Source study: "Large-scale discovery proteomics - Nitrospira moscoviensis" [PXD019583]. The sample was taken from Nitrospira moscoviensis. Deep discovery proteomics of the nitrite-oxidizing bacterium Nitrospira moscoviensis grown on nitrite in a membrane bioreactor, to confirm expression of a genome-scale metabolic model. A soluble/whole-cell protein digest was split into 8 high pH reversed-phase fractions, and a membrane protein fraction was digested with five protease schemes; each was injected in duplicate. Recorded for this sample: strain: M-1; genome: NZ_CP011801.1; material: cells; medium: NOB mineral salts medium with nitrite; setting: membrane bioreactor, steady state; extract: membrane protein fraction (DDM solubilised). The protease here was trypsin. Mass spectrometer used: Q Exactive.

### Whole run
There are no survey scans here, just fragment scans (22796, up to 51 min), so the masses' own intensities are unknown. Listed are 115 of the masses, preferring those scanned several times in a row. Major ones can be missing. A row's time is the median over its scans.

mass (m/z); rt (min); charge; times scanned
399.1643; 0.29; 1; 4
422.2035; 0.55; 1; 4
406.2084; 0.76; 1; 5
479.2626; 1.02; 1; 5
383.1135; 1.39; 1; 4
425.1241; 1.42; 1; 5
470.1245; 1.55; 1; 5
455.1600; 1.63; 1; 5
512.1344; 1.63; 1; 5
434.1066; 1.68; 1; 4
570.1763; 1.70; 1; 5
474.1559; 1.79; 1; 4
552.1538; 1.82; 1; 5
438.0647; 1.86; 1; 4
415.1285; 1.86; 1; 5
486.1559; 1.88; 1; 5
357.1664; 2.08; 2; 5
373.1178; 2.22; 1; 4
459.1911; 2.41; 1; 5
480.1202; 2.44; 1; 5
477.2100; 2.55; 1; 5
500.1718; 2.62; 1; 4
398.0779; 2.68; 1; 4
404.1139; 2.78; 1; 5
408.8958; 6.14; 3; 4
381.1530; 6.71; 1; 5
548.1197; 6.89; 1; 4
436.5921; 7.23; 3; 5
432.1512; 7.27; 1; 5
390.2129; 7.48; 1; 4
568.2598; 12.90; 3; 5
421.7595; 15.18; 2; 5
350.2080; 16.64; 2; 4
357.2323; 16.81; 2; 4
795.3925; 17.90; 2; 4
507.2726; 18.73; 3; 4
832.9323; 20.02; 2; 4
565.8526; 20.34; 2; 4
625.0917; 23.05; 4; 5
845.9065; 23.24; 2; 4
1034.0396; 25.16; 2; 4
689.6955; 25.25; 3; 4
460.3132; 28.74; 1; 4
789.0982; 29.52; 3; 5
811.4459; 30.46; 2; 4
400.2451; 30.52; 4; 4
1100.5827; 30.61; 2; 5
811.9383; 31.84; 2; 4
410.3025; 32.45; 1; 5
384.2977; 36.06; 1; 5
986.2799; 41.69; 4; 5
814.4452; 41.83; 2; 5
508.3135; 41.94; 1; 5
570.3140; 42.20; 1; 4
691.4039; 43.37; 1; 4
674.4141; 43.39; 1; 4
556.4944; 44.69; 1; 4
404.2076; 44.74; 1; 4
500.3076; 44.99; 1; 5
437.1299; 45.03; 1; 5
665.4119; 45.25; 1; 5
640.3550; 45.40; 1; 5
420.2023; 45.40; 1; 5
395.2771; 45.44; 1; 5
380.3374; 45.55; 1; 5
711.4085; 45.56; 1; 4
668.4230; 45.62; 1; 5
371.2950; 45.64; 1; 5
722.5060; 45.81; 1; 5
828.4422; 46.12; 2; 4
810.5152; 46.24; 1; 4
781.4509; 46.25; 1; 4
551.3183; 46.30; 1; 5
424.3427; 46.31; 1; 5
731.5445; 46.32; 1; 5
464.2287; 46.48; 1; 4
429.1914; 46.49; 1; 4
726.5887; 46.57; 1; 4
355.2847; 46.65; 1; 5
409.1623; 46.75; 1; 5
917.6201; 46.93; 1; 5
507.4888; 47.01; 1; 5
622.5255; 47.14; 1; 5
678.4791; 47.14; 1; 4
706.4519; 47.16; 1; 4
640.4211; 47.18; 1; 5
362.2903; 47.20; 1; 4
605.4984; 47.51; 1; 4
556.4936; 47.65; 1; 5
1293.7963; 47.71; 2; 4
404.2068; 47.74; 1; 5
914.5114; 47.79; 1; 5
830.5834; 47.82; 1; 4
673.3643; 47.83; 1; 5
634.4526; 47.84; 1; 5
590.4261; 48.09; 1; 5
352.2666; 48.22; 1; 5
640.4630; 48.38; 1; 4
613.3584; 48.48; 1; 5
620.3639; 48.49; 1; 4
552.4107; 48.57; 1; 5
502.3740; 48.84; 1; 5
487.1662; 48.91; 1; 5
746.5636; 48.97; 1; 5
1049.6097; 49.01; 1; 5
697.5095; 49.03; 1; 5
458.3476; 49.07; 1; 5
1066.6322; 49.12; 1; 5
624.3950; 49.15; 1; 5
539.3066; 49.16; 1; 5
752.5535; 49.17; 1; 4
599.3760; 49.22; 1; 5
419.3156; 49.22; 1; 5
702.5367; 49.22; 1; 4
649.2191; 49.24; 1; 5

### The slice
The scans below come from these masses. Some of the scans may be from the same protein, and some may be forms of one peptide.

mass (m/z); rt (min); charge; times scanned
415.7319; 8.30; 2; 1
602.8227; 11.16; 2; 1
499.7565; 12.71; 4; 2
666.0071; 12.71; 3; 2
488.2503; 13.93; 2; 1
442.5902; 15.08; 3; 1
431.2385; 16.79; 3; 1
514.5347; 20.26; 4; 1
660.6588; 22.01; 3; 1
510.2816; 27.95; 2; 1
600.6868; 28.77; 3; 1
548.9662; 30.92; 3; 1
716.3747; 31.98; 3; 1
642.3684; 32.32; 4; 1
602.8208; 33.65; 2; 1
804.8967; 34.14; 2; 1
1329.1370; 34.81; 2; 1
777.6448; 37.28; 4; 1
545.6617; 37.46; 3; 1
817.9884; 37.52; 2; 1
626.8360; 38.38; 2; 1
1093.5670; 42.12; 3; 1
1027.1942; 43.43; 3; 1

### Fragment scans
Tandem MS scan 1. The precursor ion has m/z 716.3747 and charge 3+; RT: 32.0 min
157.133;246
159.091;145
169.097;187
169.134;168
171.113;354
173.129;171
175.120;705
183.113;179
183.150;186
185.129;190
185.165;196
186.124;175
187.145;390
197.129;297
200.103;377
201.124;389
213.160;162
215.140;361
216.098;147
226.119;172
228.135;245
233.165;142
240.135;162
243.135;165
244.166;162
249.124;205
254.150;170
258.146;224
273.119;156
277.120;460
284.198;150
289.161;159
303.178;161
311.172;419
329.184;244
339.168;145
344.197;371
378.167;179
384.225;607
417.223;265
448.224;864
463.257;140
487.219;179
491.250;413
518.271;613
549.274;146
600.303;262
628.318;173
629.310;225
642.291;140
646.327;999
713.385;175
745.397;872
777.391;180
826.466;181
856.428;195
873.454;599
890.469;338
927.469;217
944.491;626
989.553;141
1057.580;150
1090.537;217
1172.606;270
Best candidate: LTFEIGTNVDIAQVQTQNR
Reliability: 0.99
From: Multidrug efflux system protein (NITMOv2_0025, A0A0K2G6J6)
Assigned peaks: 157.133 is IA-CO internal; 171.113 is IG internal; 175.120 is y1; 185.129 is IA internal; 187.145 is a2; 197.129 is b2-H2O; 200.103 is AQ internal; 215.140 is b2; 216.098 is TN internal; 228.135 is QV internal; 243.135 is EI internal; 249.124 is TF internal; 273.119 is GTN internal; 277.120 is FE internal; 289.161 is y2; 311.172 is VQT-H2O internal; 329.184 is VQT internal; 344.197 is b3-H2O; 378.167 is TFE internal; 417.223 is y3; 463.257 is a4; 491.250 is b4; 518.271 is y4; 628.318 is y5-H2O; 629.310 is y5-NH3; 646.327 is y5; 745.397 is y6; 856.428 is y7-NH3; 873.454 is y7; 927.469 is y8-NH3; 944.491 is y8; 1057.580 is y9; 1090.537 is b10; 1172.606 is y10

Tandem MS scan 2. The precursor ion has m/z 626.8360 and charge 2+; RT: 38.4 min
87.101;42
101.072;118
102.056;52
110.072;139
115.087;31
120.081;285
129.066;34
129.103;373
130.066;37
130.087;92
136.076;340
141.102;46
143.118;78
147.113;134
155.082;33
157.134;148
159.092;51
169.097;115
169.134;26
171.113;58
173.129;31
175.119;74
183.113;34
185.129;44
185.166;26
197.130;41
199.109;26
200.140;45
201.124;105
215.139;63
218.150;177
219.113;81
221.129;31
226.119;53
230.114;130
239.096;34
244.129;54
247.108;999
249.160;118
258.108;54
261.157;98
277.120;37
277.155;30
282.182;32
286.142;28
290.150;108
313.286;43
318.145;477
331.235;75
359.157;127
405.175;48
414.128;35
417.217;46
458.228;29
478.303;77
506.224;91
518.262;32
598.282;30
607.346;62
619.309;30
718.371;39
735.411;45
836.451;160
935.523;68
Best candidate: (fo)-FAAVTQEFIAK
Reliability: 0.90
From: Multidrug efflux system protein (NITMOv2_0025, A0A0K2G6J6)
Assigned peaks: 101.072 is imm(Q); 102.056 is imm(E); 120.081 is imm(F); 129.103 is y1-H2O; 130.087 is y1-NH3; 143.118 is AV-CO internal; 147.113 is y1; 157.134 is IA-CO internal; 171.113 is AV internal; 185.129 is IA internal; 200.140 is y2-H2O; 201.124 is y2-NH3; 218.150 is y2; 219.113 is a2; 230.114 is TQ internal; 247.108 is b2; 258.108 is QE internal; 277.120 is EF internal; 290.150 is a3; 318.145 is b3; 331.235 is y3; 359.157 is TQE internal; 405.175 is QEF internal; 417.217 is b4; 458.228 is VTQE internal; 478.303 is y4; 506.224 is TQEF internal; 518.262 is b5; 607.346 is y5; 718.371 is y6-NH3; 735.411 is y6; 836.451 is y7; 935.523 is y8

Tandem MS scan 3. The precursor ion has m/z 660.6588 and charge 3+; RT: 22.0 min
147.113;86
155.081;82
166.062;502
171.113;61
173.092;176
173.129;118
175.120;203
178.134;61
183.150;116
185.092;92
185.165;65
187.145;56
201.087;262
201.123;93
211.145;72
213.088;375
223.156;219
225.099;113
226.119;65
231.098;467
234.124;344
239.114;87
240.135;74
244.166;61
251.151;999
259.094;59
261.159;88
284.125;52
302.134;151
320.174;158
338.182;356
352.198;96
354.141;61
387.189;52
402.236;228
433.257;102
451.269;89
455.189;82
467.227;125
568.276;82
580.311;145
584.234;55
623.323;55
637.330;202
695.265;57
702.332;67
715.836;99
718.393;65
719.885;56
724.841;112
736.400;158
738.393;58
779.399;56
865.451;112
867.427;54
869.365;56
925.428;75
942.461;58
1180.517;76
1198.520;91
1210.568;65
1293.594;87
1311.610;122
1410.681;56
Best candidate: IHSIEGVEETDTHIVAET
Reliability: 0.99
From: Putative Regulator protein, AsnC family (NITMOv2_2239, A0A0K2GCH1)
Assigned peaks: 171.113 is VA internal; 173.092 is AE-CO internal; 173.129 is SI-CO internal; 201.087 is AE internal; 201.123 is SI internal; 223.156 is a2; 225.099 is HS internal; 231.098 is y2-H2O; 239.114 is TH internal; 251.151 is b2; 259.094 is EE internal; 302.134 is y3-H2O; 320.174 is b3-H2O; 338.182 is b3; 352.198 is THI internal; 354.141 is DTH internal; 387.189 is SIEG internal; 433.257 is b4-H2O; 451.269 is b4; 455.189 is TDTH internal; 467.227 is HSIE internal; 580.311 is b5; 637.330 is b6; 715.836 is b13-H2O^2; 718.393 is b7-H2O; 724.841 is b13^2; 736.400 is b7; 865.451 is b8; 867.427 is y8-H2O; 1210.568 is b11; 1293.594 is b12-H2O; 1311.610 is b12

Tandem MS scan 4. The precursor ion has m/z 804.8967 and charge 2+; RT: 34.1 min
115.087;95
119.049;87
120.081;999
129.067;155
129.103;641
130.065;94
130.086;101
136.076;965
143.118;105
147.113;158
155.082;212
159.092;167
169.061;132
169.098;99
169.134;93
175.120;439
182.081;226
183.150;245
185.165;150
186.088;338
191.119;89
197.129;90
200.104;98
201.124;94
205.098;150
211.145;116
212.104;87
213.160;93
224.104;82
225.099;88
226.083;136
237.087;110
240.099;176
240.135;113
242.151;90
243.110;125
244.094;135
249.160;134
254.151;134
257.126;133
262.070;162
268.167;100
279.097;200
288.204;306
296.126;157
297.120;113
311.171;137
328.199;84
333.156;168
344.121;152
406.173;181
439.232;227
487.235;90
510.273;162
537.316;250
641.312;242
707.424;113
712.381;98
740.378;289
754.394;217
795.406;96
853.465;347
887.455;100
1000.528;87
Best candidate: IPGVGQAMVFGQQNY
Reliability: 0.99
From: Multidrug efflux system protein (NITMOv2_0025, A0A0K2G6J6)
Assigned peaks: 120.081 is imm(F); 136.076 is imm(Y); 182.081 is y1; 183.150 is a2; 211.145 is b2; 254.151 is PGV internal; 257.126 is GQA internal; 268.167 is b3; 279.097 is y2-NH3; 296.126 is y2; 311.171 is PGVG internal; 333.156 is FGQ internal; 406.173 is y3-H2O; 439.232 is PGVGQ internal; 510.273 is PGVGQA internal; 754.394 is b8; 853.465 is b9; 1000.528 is b10

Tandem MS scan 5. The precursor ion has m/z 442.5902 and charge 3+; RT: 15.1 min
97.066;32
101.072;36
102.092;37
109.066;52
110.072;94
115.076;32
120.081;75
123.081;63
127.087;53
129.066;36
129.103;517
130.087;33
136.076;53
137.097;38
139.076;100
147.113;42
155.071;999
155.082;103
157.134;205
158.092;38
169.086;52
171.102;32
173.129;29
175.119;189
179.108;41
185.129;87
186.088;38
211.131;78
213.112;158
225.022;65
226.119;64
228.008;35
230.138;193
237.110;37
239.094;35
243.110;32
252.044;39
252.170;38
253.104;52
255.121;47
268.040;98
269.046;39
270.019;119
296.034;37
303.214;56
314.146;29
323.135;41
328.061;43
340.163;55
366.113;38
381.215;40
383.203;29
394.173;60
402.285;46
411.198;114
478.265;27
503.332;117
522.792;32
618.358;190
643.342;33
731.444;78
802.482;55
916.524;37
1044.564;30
Best candidate: LAPGANALDTVKR
Reliability: 0.99
From: Multidrug efflux system protein (NITMOv2_0025, A0A0K2G6J6)
Assigned peaks: 157.134 is a2; 158.092 is y1-NH3; 175.119 is y1; 185.129 is b2; 226.119 is APG internal; 243.110 is GAN internal; 252.170 is y4^2; 303.214 is y2; 314.146 is GANA internal; 340.163 is PGAN internal; 381.215 is y11^3; 402.285 is y3; 411.198 is PGANA internal; 503.332 is y4; 522.792 is y10^2; 618.358 is y5; 731.444 is y6; 802.482 is y7; 916.524 is y8

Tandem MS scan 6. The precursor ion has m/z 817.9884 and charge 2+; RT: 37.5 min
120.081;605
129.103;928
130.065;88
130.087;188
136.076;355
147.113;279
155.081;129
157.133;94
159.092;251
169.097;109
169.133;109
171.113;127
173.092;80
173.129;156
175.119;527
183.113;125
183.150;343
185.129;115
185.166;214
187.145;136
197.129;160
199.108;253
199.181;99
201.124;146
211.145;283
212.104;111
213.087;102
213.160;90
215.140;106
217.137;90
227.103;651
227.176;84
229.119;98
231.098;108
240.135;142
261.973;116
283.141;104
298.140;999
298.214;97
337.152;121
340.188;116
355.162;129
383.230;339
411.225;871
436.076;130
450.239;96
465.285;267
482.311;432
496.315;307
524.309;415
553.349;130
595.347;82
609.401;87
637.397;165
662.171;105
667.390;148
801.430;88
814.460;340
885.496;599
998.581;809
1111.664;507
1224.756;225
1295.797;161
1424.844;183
Best candidate: IPEALILAFNAPPIR
Reliability: 0.99
From: Multidrug efflux system protein (NITMOv2_0025, A0A0K2G6J6)
Assigned peaks: 120.081 is imm(F); 157.133 is AL-CO internal; 169.097 is AP internal; 175.119 is y1; 183.150 is a2; 185.129 is AL internal; 199.108 is PE-CO internal; 199.181 is LI-CO internal; 211.145 is b2; 227.103 is PE internal; 227.176 is LI internal; 283.141 is NAP internal; 298.140 is PEA internal; 298.214 is ALI internal; 340.188 is b3; 383.230 is a4; 411.225 is b4; 465.285 is y4-NH3; 482.311 is y4; 496.315 is a5; 524.309 is b5; 553.349 is y5; 609.401 is a6; 637.397 is b6; 667.390 is y6; 814.460 is y7; 885.496 is y8; 998.581 is y9; 1111.664 is y10; 1224.756 is y11; 1295.797 is y12

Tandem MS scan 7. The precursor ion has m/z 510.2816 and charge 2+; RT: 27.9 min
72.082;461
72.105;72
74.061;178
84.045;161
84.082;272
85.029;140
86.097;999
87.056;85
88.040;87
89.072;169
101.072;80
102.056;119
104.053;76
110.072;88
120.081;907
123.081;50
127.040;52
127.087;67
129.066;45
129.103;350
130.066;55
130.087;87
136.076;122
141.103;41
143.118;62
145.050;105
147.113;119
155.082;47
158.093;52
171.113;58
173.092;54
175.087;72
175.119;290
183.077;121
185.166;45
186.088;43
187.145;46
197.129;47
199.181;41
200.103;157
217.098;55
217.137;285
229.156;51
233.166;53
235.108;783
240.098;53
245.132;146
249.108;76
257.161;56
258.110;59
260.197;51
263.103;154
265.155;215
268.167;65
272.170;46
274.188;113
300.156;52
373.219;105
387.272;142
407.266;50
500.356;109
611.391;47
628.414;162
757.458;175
Best candidate: DFEQLIVR
Reliability: 0.99
From: Multidrug efflux system protein (NITMOv2_0025, A0A0K2G6J6)
Assigned peaks: 72.082 is imm(V); 84.045 is imm(E-H2O); 86.097 is imm(L/I); 88.040 is a1; 101.072 is imm(Q); 102.056 is imm(E); 120.081 is imm(F); 158.093 is y1-NH3; 175.119 is y1; 235.108 is a2; 240.098 is EQ-H2O internal; 257.161 is y2-NH3; 258.110 is EQ internal; 263.103 is b2; 274.188 is y2; 387.272 is y3; 500.356 is y4; 611.391 is y5-NH3; 628.414 is y5; 757.458 is y6

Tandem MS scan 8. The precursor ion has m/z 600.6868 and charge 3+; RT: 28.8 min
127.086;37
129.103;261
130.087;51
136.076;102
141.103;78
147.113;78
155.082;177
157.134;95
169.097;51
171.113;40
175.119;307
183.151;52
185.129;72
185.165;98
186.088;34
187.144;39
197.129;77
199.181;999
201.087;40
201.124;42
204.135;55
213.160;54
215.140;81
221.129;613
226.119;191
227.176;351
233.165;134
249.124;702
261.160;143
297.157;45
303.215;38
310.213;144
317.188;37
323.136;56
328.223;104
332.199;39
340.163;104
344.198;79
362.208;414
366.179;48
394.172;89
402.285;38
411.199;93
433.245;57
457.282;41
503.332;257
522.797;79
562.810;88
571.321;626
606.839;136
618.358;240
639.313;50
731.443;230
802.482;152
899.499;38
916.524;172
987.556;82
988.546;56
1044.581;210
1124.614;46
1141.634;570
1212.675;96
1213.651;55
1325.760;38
Relative to scan 5, the neutral mass is about 474.29 Da heavier. Recurring here: scan 5's y2, y3, y4, y5, y6, y7, y8 and y10^2.
Best candidate: LITFLAPGANALDTVKR
Reliability: 0.99
From: Multidrug efflux system protein (NITMOv2_0025, A0A0K2G6J6)
Assigned peaks: 127.086 is PG-CO internal; 141.103 is AP-CO internal; 155.082 is PG internal; 157.134 is LA-CO internal; 169.097 is AP internal; 175.119 is y1; 185.129 is LA internal; 186.088 is AN internal; 187.144 is IT-CO internal; 197.129 is IT-H2O internal; 199.181 is a2; 201.124 is TV internal; 215.140 is IT internal; 221.129 is TF-CO internal; 226.119 is APG internal; 227.176 is b2; 233.165 is FL-CO internal; 249.124 is TF internal; 261.160 is FL internal; 297.157 is APGA internal; 303.215 is y2; 310.213 is b3-H2O; 328.223 is b3; 332.199 is FLA internal; 340.163 is PGAN internal; 344.198 is ITF-H2O internal; 362.208 is ITF internal; 402.285 is y3; 411.199 is PGANA internal; 433.245 is TFLA internal; 457.282 is b4-H2O; 503.332 is y4; 522.797 is y10^2; 562.810 is y11-NH3^2; 571.321 is y11^2; 606.839 is y12^2; 618.358 is y5; 731.443 is y6; 802.482 is y7; 899.499 is y8-NH3; 916.524 is y8; 987.556 is y9; 1044.581 is y10; 1124.614 is y11-NH3; 1141.634 is y11; 1212.675 is y12; 1325.760 is y13

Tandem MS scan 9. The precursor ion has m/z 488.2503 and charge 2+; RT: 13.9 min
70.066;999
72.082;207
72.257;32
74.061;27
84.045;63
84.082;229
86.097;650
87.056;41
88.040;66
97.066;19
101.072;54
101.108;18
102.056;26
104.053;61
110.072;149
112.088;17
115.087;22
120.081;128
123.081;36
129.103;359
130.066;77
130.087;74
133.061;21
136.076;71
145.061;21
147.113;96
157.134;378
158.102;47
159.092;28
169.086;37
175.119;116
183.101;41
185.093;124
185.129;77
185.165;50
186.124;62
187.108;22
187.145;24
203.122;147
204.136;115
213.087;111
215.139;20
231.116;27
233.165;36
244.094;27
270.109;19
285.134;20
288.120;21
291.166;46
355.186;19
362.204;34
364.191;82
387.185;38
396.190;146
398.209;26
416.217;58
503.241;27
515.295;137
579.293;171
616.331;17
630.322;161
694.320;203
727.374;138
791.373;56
Best candidate: ALPDGSM(ox)IR
Reliability: 0.98
From: Multidrug efflux system protein (NITMOv2_0025, A0A0K2G6J6)
Assigned peaks: 70.066 is imm(P); 86.097 is imm(L/I); 88.040 is imm(D); 104.053 is imm(M); 112.088 is imm(R-NH3); 145.061 is GS internal; 157.134 is a2; 175.119 is y1; 185.093 is PD-CO internal; 185.129 is b2; 213.087 is PD internal; 270.109 is PDG internal; 364.191 is y7-CH4SO^2; 387.185 is y7-H2O^2; 396.190 is y7^2; 515.295 is y5-CH4SO; 579.293 is y5; 630.322 is y6-CH4SO; 694.320 is y6; 727.374 is y7-CH4SO; 791.373 is y7

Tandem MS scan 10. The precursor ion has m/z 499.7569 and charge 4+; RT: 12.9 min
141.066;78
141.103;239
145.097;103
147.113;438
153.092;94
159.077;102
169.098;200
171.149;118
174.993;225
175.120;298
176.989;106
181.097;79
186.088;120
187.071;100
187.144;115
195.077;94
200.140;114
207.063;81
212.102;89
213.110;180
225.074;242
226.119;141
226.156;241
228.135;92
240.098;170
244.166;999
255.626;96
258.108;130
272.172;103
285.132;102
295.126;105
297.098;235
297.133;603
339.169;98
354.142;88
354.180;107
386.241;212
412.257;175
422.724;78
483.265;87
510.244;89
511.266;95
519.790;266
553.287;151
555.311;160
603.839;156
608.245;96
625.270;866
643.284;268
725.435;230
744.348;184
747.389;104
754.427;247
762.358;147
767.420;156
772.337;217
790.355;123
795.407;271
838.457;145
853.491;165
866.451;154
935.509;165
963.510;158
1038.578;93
Best candidate: EQNRDFPAGQVGREPAPK
Reliability: 0.99
From: Multidrug efflux system protein (NITMOv2_0025, A0A0K2G6J6)
Assigned peaks: 141.103 is PA-CO internal; 147.113 is y1; 169.098 is PA internal; 186.088 is GQ internal; 200.140 is QV-CO internal; 226.119 is PAG internal; 226.156 is y2-H2O; 228.135 is QV internal; 240.098 is b2-H2O; 244.166 is y2; 255.626 is b4-H2O^2; 258.108 is b2; 354.142 is b3-H2O; 354.180 is PAGQ internal; 412.257 is y4; 510.244 is b4-H2O; 519.790 is y10^2; 555.311 is y11^2; 603.839 is y12^2; 625.270 is b5-H2O; 643.284 is b5; 754.427 is y7; 762.358 is a6; 772.337 is b6-H2O; 790.355 is b6; 853.491 is y8; 1038.578 is y10

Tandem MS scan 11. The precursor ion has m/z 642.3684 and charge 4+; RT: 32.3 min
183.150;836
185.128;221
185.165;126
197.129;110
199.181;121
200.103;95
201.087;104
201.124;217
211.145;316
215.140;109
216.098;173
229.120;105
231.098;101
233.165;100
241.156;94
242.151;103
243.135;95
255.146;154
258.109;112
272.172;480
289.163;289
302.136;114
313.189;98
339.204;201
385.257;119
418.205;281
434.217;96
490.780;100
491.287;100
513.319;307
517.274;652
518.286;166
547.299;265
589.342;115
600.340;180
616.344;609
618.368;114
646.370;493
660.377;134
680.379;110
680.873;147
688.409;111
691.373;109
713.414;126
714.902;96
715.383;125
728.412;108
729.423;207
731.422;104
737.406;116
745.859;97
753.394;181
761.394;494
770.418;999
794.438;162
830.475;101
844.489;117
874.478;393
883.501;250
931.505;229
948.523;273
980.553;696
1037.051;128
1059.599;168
Best candidate: RNYLVDLGKTEAILPIQEQIPR
Reliability: 0.99
From: Transcription termination/antitermination protein NusA (nusA, A0A0K2GIS2)
Assigned peaks: 183.150 is LP-CO internal; 185.128 is AI internal; 201.087 is EA internal; 201.124 is DL-CO internal; 211.145 is LP internal; 229.120 is DL internal; 231.098 is TE internal; 242.151 is IQ internal; 255.146 is y2-NH3; 258.109 is QE internal; 272.172 is y2; 302.136 is TEA internal; 339.204 is PIQ internal; 385.257 is y3; 434.217 is b3; 490.780 is y8^2; 491.287 is y8^2 13C; 513.319 is y4; 547.299 is b4; 646.370 is b5; 680.873 is b12^2; 728.412 is b13-H2O^2; 737.406 is b13^2; 753.394 is y6-NH3; 761.394 is b6; 770.418 is y6; 874.478 is b7; 883.501 is y7; 931.505 is b8; 980.553 is y8; 1059.599 is b9

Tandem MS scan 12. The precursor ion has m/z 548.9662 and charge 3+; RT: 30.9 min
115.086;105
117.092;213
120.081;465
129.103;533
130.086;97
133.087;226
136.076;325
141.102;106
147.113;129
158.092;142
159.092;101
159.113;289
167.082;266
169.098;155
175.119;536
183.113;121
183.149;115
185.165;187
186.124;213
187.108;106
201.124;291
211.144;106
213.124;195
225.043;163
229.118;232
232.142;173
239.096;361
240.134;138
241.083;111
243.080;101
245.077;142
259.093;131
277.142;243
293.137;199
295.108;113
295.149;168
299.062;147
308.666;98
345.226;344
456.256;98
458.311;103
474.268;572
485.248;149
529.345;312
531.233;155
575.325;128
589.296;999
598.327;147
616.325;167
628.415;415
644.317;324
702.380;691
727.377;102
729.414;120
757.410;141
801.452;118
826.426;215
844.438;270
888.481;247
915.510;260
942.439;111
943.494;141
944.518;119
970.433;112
Best candidate: MNRELISVIDEIGR
Reliability: 0.99
From: Transcription termination/antitermination protein NusA (nusA, A0A0K2GIS2)
Assigned peaks: 158.092 is y1-NH3; 175.119 is y1; 232.142 is y2; 295.149 is y5^2; 345.226 is y3; 456.256 is y4-H2O; 474.268 is y4; 531.233 is b4; 589.296 is y5; 616.325 is a5; 644.317 is b5; 702.380 is y6; 727.377 is b13-NH3^2; 729.414 is a6; 757.410 is b6; 801.452 is y7; 826.426 is b7-H2O; 844.438 is b7; 888.481 is y8

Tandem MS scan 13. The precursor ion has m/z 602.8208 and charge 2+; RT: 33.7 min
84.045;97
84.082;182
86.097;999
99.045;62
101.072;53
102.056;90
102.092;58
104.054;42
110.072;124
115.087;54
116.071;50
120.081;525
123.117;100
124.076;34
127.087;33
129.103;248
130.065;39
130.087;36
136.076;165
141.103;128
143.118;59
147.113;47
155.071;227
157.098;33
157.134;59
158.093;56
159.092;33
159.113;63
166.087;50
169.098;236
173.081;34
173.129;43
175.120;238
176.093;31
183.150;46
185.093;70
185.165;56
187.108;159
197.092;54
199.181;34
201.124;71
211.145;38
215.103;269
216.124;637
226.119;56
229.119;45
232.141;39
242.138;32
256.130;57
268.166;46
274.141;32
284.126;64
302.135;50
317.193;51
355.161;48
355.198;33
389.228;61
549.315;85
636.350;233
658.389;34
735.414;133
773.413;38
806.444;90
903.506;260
Best candidate: (fo)-SVSPAVSGLFGR
Reliability: 0.80
Not ruled out: another sequence or form (prob. 0.20)
From: Multidrug efflux system protein (NITMOv2_0025, A0A0K2G6J6), if the peptide is right
Assigned peaks: 86.097 is imm(L/I); 120.081 is imm(F); 141.103 is PA-CO internal; 157.098 is SP-CO internal; 158.093 is y1-NH3; 169.098 is PA internal; 175.120 is y1; 185.093 is SP internal; 187.108 is a2; 197.092 is b2-H2O; 215.103 is b2; 232.141 is y2; 256.130 is SPA internal; 268.166 is PAV internal; 274.141 is a3; 284.126 is b3-H2O; 302.135 is b3; 355.198 is VSPA internal; 549.315 is y5; 636.350 is y6; 735.414 is y7; 903.506 is y9

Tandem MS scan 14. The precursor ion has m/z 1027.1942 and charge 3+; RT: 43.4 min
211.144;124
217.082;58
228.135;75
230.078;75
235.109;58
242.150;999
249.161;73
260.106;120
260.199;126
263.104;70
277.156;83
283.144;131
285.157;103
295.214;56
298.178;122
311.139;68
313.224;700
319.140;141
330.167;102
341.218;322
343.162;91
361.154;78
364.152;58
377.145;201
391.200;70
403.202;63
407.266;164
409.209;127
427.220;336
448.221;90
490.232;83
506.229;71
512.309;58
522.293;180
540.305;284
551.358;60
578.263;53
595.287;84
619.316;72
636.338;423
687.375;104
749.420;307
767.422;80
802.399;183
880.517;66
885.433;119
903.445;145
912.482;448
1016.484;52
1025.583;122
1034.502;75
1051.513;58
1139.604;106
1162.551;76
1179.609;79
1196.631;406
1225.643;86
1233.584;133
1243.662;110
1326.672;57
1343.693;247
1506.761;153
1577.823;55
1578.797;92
Best candidate: ALGVPISEIFDTMQAYFGNLYINDFLK
Reliability: 0.99
From: Multidrug efflux system protein (NITMOv2_0025, A0A0K2G6J6)
Assigned peaks: 211.144 is PI internal; 217.082 is SE internal; 228.135 is NL internal; 230.078 is ND internal; 235.109 is AY internal; 242.150 is b3; 249.161 is LY-CO internal; 260.106 is MQ internal; 260.199 is y2; 263.104 is FD internal; 277.156 is LY internal; 283.144 is YF-CO internal; 285.157 is GNL internal; 298.178 is PIS internal; 311.139 is YF internal; 313.224 is a4; 319.140 is FGN internal; 330.167 is ISE internal; 341.218 is b4; 343.162 is IND internal; 361.154 is TMQ internal; 364.152 is FDT internal; 377.145 is NDF internal; 391.200 is NLY internal; 407.266 is y3; 427.220 is PISE internal; 448.221 is GNLY internal; 490.232 is INDF internal; 506.229 is YIND internal; 522.293 is y4; 540.305 is PISEI internal; 551.358 is b6; 619.316 is y5-NH3; 636.338 is y5; 687.375 is PISEIF internal; 749.420 is y6; 767.422 is b8; 880.517 is b9; 912.482 is y7; 1025.583 is y8; 1139.604 is y9; 1179.609 is y10-NH3; 1196.631 is y10; 1225.643 is b12-H2O; 1243.662 is b12; 1326.672 is y11-NH3; 1343.693 is y11; 1506.761 is y12; 1577.823 is y13

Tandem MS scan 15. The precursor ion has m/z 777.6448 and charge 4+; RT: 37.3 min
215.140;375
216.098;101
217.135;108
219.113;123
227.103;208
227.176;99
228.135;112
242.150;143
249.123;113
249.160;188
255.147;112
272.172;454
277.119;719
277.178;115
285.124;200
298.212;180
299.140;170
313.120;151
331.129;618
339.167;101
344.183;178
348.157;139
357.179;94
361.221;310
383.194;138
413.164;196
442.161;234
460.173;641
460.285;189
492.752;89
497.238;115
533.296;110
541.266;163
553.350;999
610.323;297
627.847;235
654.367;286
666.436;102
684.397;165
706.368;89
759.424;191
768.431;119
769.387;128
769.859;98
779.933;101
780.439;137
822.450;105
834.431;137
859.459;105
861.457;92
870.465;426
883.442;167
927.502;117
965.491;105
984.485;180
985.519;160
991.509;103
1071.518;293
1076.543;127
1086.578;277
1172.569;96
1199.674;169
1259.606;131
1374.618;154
Best candidate: TIEVQLPGIDNLLYYDSTSTNDGHVSVR at M+1
Reliability: 0.85
Not ruled out: another sequence or form (prob. 0.15)
From: Multidrug efflux system protein (NITMOv2_0025, A0A0K2G6J6)
Assigned peaks: 215.140 is b2; 339.167 is EVQ-H2O internal; 344.183 is b3; 357.179 is EVQ internal; 361.221 is y3; 383.194 is PGID internal; 442.161 is YYD internal; 460.285 is y4; 492.752 is y9^2; 497.238 is PGIDN internal; 610.323 is PGIDNL internal; 654.367 is y6; 684.397 is b6; 769.387 is y7; 883.442 is y8; 984.485 is y9; 1071.518 is y10; 1172.569 is y11; 1259.606 is y12; 1374.618 is y13

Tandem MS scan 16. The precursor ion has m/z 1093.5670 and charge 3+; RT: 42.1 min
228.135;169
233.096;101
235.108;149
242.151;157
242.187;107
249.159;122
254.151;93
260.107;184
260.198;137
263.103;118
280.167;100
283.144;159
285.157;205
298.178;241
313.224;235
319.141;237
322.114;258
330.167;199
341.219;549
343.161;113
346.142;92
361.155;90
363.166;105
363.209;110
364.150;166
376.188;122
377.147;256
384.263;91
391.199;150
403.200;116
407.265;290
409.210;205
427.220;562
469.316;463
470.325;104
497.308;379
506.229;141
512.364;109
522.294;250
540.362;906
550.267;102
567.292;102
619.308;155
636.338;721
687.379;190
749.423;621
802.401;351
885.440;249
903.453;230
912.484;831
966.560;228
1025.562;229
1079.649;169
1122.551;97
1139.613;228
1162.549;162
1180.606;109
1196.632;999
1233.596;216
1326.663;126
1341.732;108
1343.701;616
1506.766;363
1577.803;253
Against scan 14, the neutral mass is about 199.12 Da heavier. Recurring here: that scan's y6, y7, y8, y9, y10, y11, y12 and y13. Moved by the same mass: scan 14's b8 to 966.560 (b10 here), b9 to 1079.649 (b11 here).
Best candidate: AKALGVPISEIFDTMQAYFGNLYINDFLK
Reliability: 0.99
From: Multidrug efflux system protein (NITMOv2_0025, A0A0K2G6J6)
Assigned peaks: 228.135 is NL internal; 233.096 is TM internal; 235.108 is AY internal; 242.151 is ALG internal; 242.187 is y2-H2O; 254.151 is b3-NH3; 260.107 is MQ internal; 260.198 is y2; 263.103 is FD internal; 280.167 is PIS-H2O internal; 285.157 is GNL internal; 298.178 is PIS internal; 313.224 is KAL internal; 319.141 is FGN internal; 330.167 is ISE internal; 341.219 is ALGV internal; 343.161 is IND internal; 346.142 is FDT-H2O internal; 361.155 is TMQ internal; 363.166 is QAY internal; 364.150 is FDT internal; 376.188 is IFD internal; 377.147 is NDF internal; 384.263 is b4; 391.199 is NLY internal; 407.265 is y3; 427.220 is PISE internal; 506.229 is YIND internal; 522.294 is y4; 619.308 is y5-NH3; 636.338 is y5; 749.423 is y6; 912.484 is y7; 966.560 is b10; 1025.562 is y8; 1079.649 is b11; 1139.613 is y9; 1196.632 is y10; 1341.732 is b13; 1343.701 is y11; 1506.766 is y12; 1577.803 is y13

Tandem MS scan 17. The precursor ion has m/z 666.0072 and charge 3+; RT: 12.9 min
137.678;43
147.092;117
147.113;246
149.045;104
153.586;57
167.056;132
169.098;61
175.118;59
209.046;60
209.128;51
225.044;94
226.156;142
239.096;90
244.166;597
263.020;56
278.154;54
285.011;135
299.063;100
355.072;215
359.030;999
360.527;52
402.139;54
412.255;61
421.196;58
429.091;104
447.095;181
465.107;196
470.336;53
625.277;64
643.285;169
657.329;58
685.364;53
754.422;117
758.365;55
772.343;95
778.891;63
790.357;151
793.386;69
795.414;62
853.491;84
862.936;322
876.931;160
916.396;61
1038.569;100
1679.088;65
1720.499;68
Same neutral mass as scan 10, in a different charge state and at about the same time. Shared peaks include that scan's b5, b6, y1, y2, y4, y7, y8 and y10.
Best candidate: EQNRDFPAGQVGREPAPK
Reliability: 0.90
From: Multidrug efflux system protein (NITMOv2_0025, A0A0K2G6J6)
Assigned peaks: 147.113 is y1; 226.156 is y2-H2O; 244.166 is y2; 412.255 is y4; 625.277 is b5-H2O; 643.285 is b5; 754.422 is y7; 772.343 is b6-H2O; 790.357 is b6; 853.491 is y8; 876.931 is b16^2; 1038.569 is y10

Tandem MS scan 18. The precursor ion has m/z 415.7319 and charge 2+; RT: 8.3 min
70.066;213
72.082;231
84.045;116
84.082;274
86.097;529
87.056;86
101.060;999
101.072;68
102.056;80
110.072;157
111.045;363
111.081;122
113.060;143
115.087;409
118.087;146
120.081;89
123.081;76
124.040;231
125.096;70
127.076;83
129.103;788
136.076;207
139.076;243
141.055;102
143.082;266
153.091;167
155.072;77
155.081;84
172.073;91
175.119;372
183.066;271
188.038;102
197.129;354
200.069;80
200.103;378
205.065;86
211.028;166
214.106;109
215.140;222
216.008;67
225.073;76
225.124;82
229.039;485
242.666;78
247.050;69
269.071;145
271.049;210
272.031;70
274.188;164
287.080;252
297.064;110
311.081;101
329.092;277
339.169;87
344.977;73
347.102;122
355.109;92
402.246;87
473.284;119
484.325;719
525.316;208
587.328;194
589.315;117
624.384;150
Best candidate: AAGM(ox)PLVR
Reliability: 0.99
From: Multidrug efflux system protein (NITMOv2_0025, A0A0K2G6J6)
Assigned peaks: 70.066 is imm(P); 72.082 is imm(V); 86.097 is imm(L/I); 115.087 is a2; 143.082 is b2; 175.119 is y1; 200.103 is b3; 242.666 is y4^2; 274.188 is y2; 484.325 is y4; 624.384 is y6-CH4SO

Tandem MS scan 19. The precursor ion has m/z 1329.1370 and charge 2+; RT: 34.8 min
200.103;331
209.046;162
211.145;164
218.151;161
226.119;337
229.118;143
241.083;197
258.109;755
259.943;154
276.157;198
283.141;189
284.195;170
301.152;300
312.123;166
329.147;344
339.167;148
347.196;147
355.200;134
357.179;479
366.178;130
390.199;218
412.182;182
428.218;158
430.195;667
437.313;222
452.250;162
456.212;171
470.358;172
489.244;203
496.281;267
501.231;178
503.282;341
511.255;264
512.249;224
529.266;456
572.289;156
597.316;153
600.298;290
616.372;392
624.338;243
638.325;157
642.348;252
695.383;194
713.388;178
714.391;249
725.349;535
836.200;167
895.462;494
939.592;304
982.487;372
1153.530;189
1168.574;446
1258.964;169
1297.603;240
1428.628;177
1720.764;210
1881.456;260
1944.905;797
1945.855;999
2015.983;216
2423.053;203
Best candidate: TAQEVLAPQGYAMEWSGISYQEAK
Reliability: 0.99
From: Multidrug efflux system protein (NITMOv2_0025, A0A0K2G6J6)
Assigned peaks: 218.151 is y2; 283.141 is b3-H2O; 301.152 is b3; 329.147 is AQE internal; 339.167 is QEV-H2O internal; 347.196 is y3; 357.179 is QEV internal; 412.182 is b4-H2O; 428.218 is AQEV internal; 430.195 is b4; 511.255 is b5-H2O; 529.266 is b5; 624.338 is b6-H2O; 638.325 is y5; 642.348 is b6; 695.383 is b7-H2O; 713.388 is b7; 725.349 is y6; 895.462 is y8; 982.487 is y9; 1168.574 is y10; 1297.603 is y11; 1944.905 is y17

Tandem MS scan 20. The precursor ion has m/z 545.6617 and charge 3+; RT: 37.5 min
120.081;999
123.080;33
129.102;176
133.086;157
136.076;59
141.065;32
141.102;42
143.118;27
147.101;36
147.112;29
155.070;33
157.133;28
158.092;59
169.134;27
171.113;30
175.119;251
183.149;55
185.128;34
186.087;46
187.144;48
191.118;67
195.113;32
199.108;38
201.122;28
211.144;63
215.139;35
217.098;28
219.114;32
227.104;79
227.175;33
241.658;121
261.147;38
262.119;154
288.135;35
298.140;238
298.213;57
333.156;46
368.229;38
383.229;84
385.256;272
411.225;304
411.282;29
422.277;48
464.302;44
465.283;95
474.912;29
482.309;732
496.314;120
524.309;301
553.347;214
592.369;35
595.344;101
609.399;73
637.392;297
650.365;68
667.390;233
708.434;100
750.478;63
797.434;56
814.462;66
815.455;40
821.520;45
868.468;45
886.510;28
The same neutral mass as scan 6, in a different charge state and at about the same time. Recurring here: that scan's b4, b5, b6, y1, y4, y5, y6 and y7.
Best candidate: IPEALILAFNAPPIR
Reliability: 0.99
From: Multidrug efflux system protein (NITMOv2_0025, A0A0K2G6J6)
Assigned peaks: 120.081 is imm(F); 157.133 is AL-CO internal; 158.092 is y1-NH3; 175.119 is y1; 183.149 is a2; 185.128 is AL internal; 186.087 is NA internal; 191.118 is AF-CO internal; 195.113 is PP internal; 199.108 is PE-CO internal; 211.144 is b2; 219.114 is AF internal; 227.104 is PE internal; 227.175 is LI internal; 241.658 is y4^2; 262.119 is FN internal; 298.140 is PEA internal; 298.213 is ALI internal; 333.156 is AFN internal; 368.229 is y3-NH3; 383.229 is a4; 385.256 is y3; 411.225 is b4; 464.302 is y4-H2O; 465.283 is y4-NH3; 482.309 is y4; 496.314 is a5; 524.309 is b5; 553.347 is y5; 609.399 is a6; 637.392 is b6; 650.365 is y6-NH3; 667.390 is y6; 750.478 is b7; 797.434 is y7-NH3; 814.462 is y7; 821.520 is b8; 868.468 is y8-NH3

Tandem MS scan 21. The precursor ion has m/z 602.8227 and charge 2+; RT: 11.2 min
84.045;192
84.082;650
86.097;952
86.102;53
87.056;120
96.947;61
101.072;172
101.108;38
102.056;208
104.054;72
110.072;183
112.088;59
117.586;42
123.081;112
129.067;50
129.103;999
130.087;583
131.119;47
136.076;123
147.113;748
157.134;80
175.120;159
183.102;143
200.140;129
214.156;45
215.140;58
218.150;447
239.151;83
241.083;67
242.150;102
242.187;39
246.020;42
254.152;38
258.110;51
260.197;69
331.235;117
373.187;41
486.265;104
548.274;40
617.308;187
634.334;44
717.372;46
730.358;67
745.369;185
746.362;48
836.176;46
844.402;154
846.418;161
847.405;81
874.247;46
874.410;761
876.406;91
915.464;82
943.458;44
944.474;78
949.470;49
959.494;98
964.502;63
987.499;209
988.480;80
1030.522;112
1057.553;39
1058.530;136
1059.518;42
Best candidate: VRTEMQELAK
Reliability: 0.99
From: Multidrug efflux system protein (NITMOv2_0025, A0A0K2G6J6)
Assigned peaks: 84.045 is imm(E-H2O); 84.082 is imm(K-NH3); 86.097 is imm(L/I); 101.072 is imm(Q); 101.108 is imm(K); 102.056 is imm(E); 104.054 is imm(M); 112.088 is imm(R-NH3); 129.103 is y1-H2O; 130.087 is y1-NH3; 147.113 is y1; 200.140 is y2-H2O; 218.150 is y2; 239.151 is b2-NH3; 258.110 is QE internal; 331.235 is y3; 373.187 is b6^2; 486.265 is b4; 617.308 is b5; 717.372 is a6; 745.369 is b6; 846.418 is a7; 874.410 is b7; 949.470 is y8; 959.494 is a8; 987.499 is b8; 1058.530 is b9

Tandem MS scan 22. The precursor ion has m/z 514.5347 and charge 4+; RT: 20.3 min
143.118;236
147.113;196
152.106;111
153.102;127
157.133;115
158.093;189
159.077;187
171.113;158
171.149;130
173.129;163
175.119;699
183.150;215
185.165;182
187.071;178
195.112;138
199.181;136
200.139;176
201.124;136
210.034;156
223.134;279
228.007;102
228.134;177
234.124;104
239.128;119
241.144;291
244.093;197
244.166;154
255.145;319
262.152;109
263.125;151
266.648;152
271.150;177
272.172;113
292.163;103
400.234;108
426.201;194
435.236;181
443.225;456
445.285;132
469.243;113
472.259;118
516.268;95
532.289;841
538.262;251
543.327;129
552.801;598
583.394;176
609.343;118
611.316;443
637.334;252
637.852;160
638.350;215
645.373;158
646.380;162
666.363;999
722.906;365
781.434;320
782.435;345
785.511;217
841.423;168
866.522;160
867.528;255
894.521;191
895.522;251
Best candidate: AKENPAIGGIGSNFRVTAPR
Reliability: 0.99
From: Multidrug efflux system protein (NITMOv2_0025, A0A0K2G6J6)
Assigned peaks: 158.093 is y1-NH3; 175.119 is y1; 200.139 is b2; 228.134 is IGG internal; 255.145 is y2-NH3; 272.172 is y2; 426.201 is b4-NH3; 443.225 is b4; 469.243 is KENP internal; 472.259 is y8-NH3^2; 543.327 is y5; 552.801 is y10^2; 609.343 is y11^2; 611.316 is b6; 637.852 is y12^2; 638.350 is y12^2 13C; 666.363 is y13^2; 722.906 is y14^2
Probably mixed in: VVRPSGQGLLPPYR [z=3] - 435.236 is y3; 532.289 is y4; 645.373 is y5; 781.434 is b8; 894.521 is b9

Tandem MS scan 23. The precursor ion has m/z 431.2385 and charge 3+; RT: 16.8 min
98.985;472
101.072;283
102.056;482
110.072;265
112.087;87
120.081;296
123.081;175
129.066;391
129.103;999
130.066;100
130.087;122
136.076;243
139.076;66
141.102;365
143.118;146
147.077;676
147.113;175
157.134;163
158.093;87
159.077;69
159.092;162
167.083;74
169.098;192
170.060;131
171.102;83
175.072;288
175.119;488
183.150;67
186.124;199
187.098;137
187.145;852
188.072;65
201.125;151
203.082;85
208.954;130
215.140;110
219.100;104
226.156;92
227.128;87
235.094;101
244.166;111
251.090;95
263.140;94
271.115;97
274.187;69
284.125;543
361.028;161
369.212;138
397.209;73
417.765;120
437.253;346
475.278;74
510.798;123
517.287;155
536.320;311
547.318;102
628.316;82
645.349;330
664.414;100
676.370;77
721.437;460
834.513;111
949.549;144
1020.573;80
Best candidate: SSPADIGKVYVR
Reliability: 0.99
From: Multidrug efflux system protein (NITMOv2_0025, A0A0K2G6J6)
Assigned peaks: 112.087 is imm(R-NH3); 136.076 is imm(Y); 147.077 is a2; 158.093 is y1-NH3; 175.072 is b2; 175.119 is y1; 274.187 is y2; 284.125 is PAD internal; 397.209 is PADI internal; 417.765 is y7^2; 437.253 is y3; 475.278 is y8^2; 510.798 is y9^2; 536.320 is y4; 664.414 is y5; 721.437 is y6; 834.513 is y7; 949.549 is y8; 1020.573 is y9

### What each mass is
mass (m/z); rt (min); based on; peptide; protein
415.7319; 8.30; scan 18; AAGM(ox)PLVR; Multidrug efflux system protein (A0A0K2G6J6)
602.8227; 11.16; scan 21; VRTEMQELAK; Multidrug efflux system protein (A0A0K2G6J6)
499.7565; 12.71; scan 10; EQNRDFPAGQVGREPAPK; Multidrug efflux system protein (A0A0K2G6J6)
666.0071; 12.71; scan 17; EQNRDFPAGQVGREPAPK; Multidrug efflux system protein (A0A0K2G6J6)
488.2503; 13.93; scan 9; ALPDGSM(ox)IR; Multidrug efflux system protein (A0A0K2G6J6)
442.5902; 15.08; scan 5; LAPGANALDTVKR; Multidrug efflux system protein (A0A0K2G6J6)
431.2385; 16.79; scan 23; SSPADIGKVYVR; Multidrug efflux system protein (A0A0K2G6J6)
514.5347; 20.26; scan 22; AKENPAIGGIGSNFRVTAPR; Multidrug efflux system protein (A0A0K2G6J6)
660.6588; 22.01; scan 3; IHSIEGVEETDTHIVAET; Putative Regulator protein, AsnC family (A0A0K2GCH1)
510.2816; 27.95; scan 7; DFEQLIVR; Multidrug efflux system protein (A0A0K2G6J6)
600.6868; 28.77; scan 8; LITFLAPGANALDTVKR; Multidrug efflux system protein (A0A0K2G6J6)
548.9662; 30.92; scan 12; MNRELISVIDEIGR; nusA
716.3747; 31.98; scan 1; LTFEIGTNVDIAQVQTQNR; Multidrug efflux system protein (A0A0K2G6J6)
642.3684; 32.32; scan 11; RNYLVDLGKTEAILPIQEQIPR; nusA
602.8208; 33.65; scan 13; (fo)-SVSPAVSGLFGR (uncertain); Multidrug efflux system protein (A0A0K2G6J6), if the peptide is right
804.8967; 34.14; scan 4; IPGVGQAMVFGQQNY; Multidrug efflux system protein (A0A0K2G6J6)
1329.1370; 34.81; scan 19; TAQEVLAPQGYAMEWSGISYQEAK; Multidrug efflux system protein (A0A0K2G6J6)
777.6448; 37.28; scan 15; TIEVQLPGIDNLLYYDSTSTNDGHVSVR at M+1; Multidrug efflux system protein (A0A0K2G6J6)
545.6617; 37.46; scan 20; IPEALILAFNAPPIR; Multidrug efflux system protein (A0A0K2G6J6)
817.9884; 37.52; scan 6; IPEALILAFNAPPIR; Multidrug efflux system protein (A0A0K2G6J6)
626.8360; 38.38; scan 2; (fo)-FAAVTQEFIAK; Multidrug efflux system protein (A0A0K2G6J6)
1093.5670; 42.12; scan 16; AKALGVPISEIFDTMQAYFGNLYINDFLK; Multidrug efflux system protein (A0A0K2G6J6)
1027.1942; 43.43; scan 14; ALGVPISEIFDTMQAYFGNLYINDFLK; Multidrug efflux system protein (A0A0K2G6J6)

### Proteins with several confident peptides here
- Scans 1, 2, 4, 5, 6, 7, 8, 9, 10, 14, 15, 16, 17, 18, 19, 20, 21, 22 and 23: 17 peptides of Multidrug efflux system protein (NITMOv2_0025, A0A0K2G6J6). These scans cover residues 65-111, 170-184, 211-228, 247-263, 291-317, 655-669, 692-722, 732-760, 777-788, 864-887 and 973-980 of its 1084 residues. Scan 13 may belong here too.
- Scans 11 and 12: 2 peptides of Transcription termination/antitermination protein NusA (nusA, A0A0K2GIS2). These scans cover residues 1-14 and 148-169 of its 389 residues.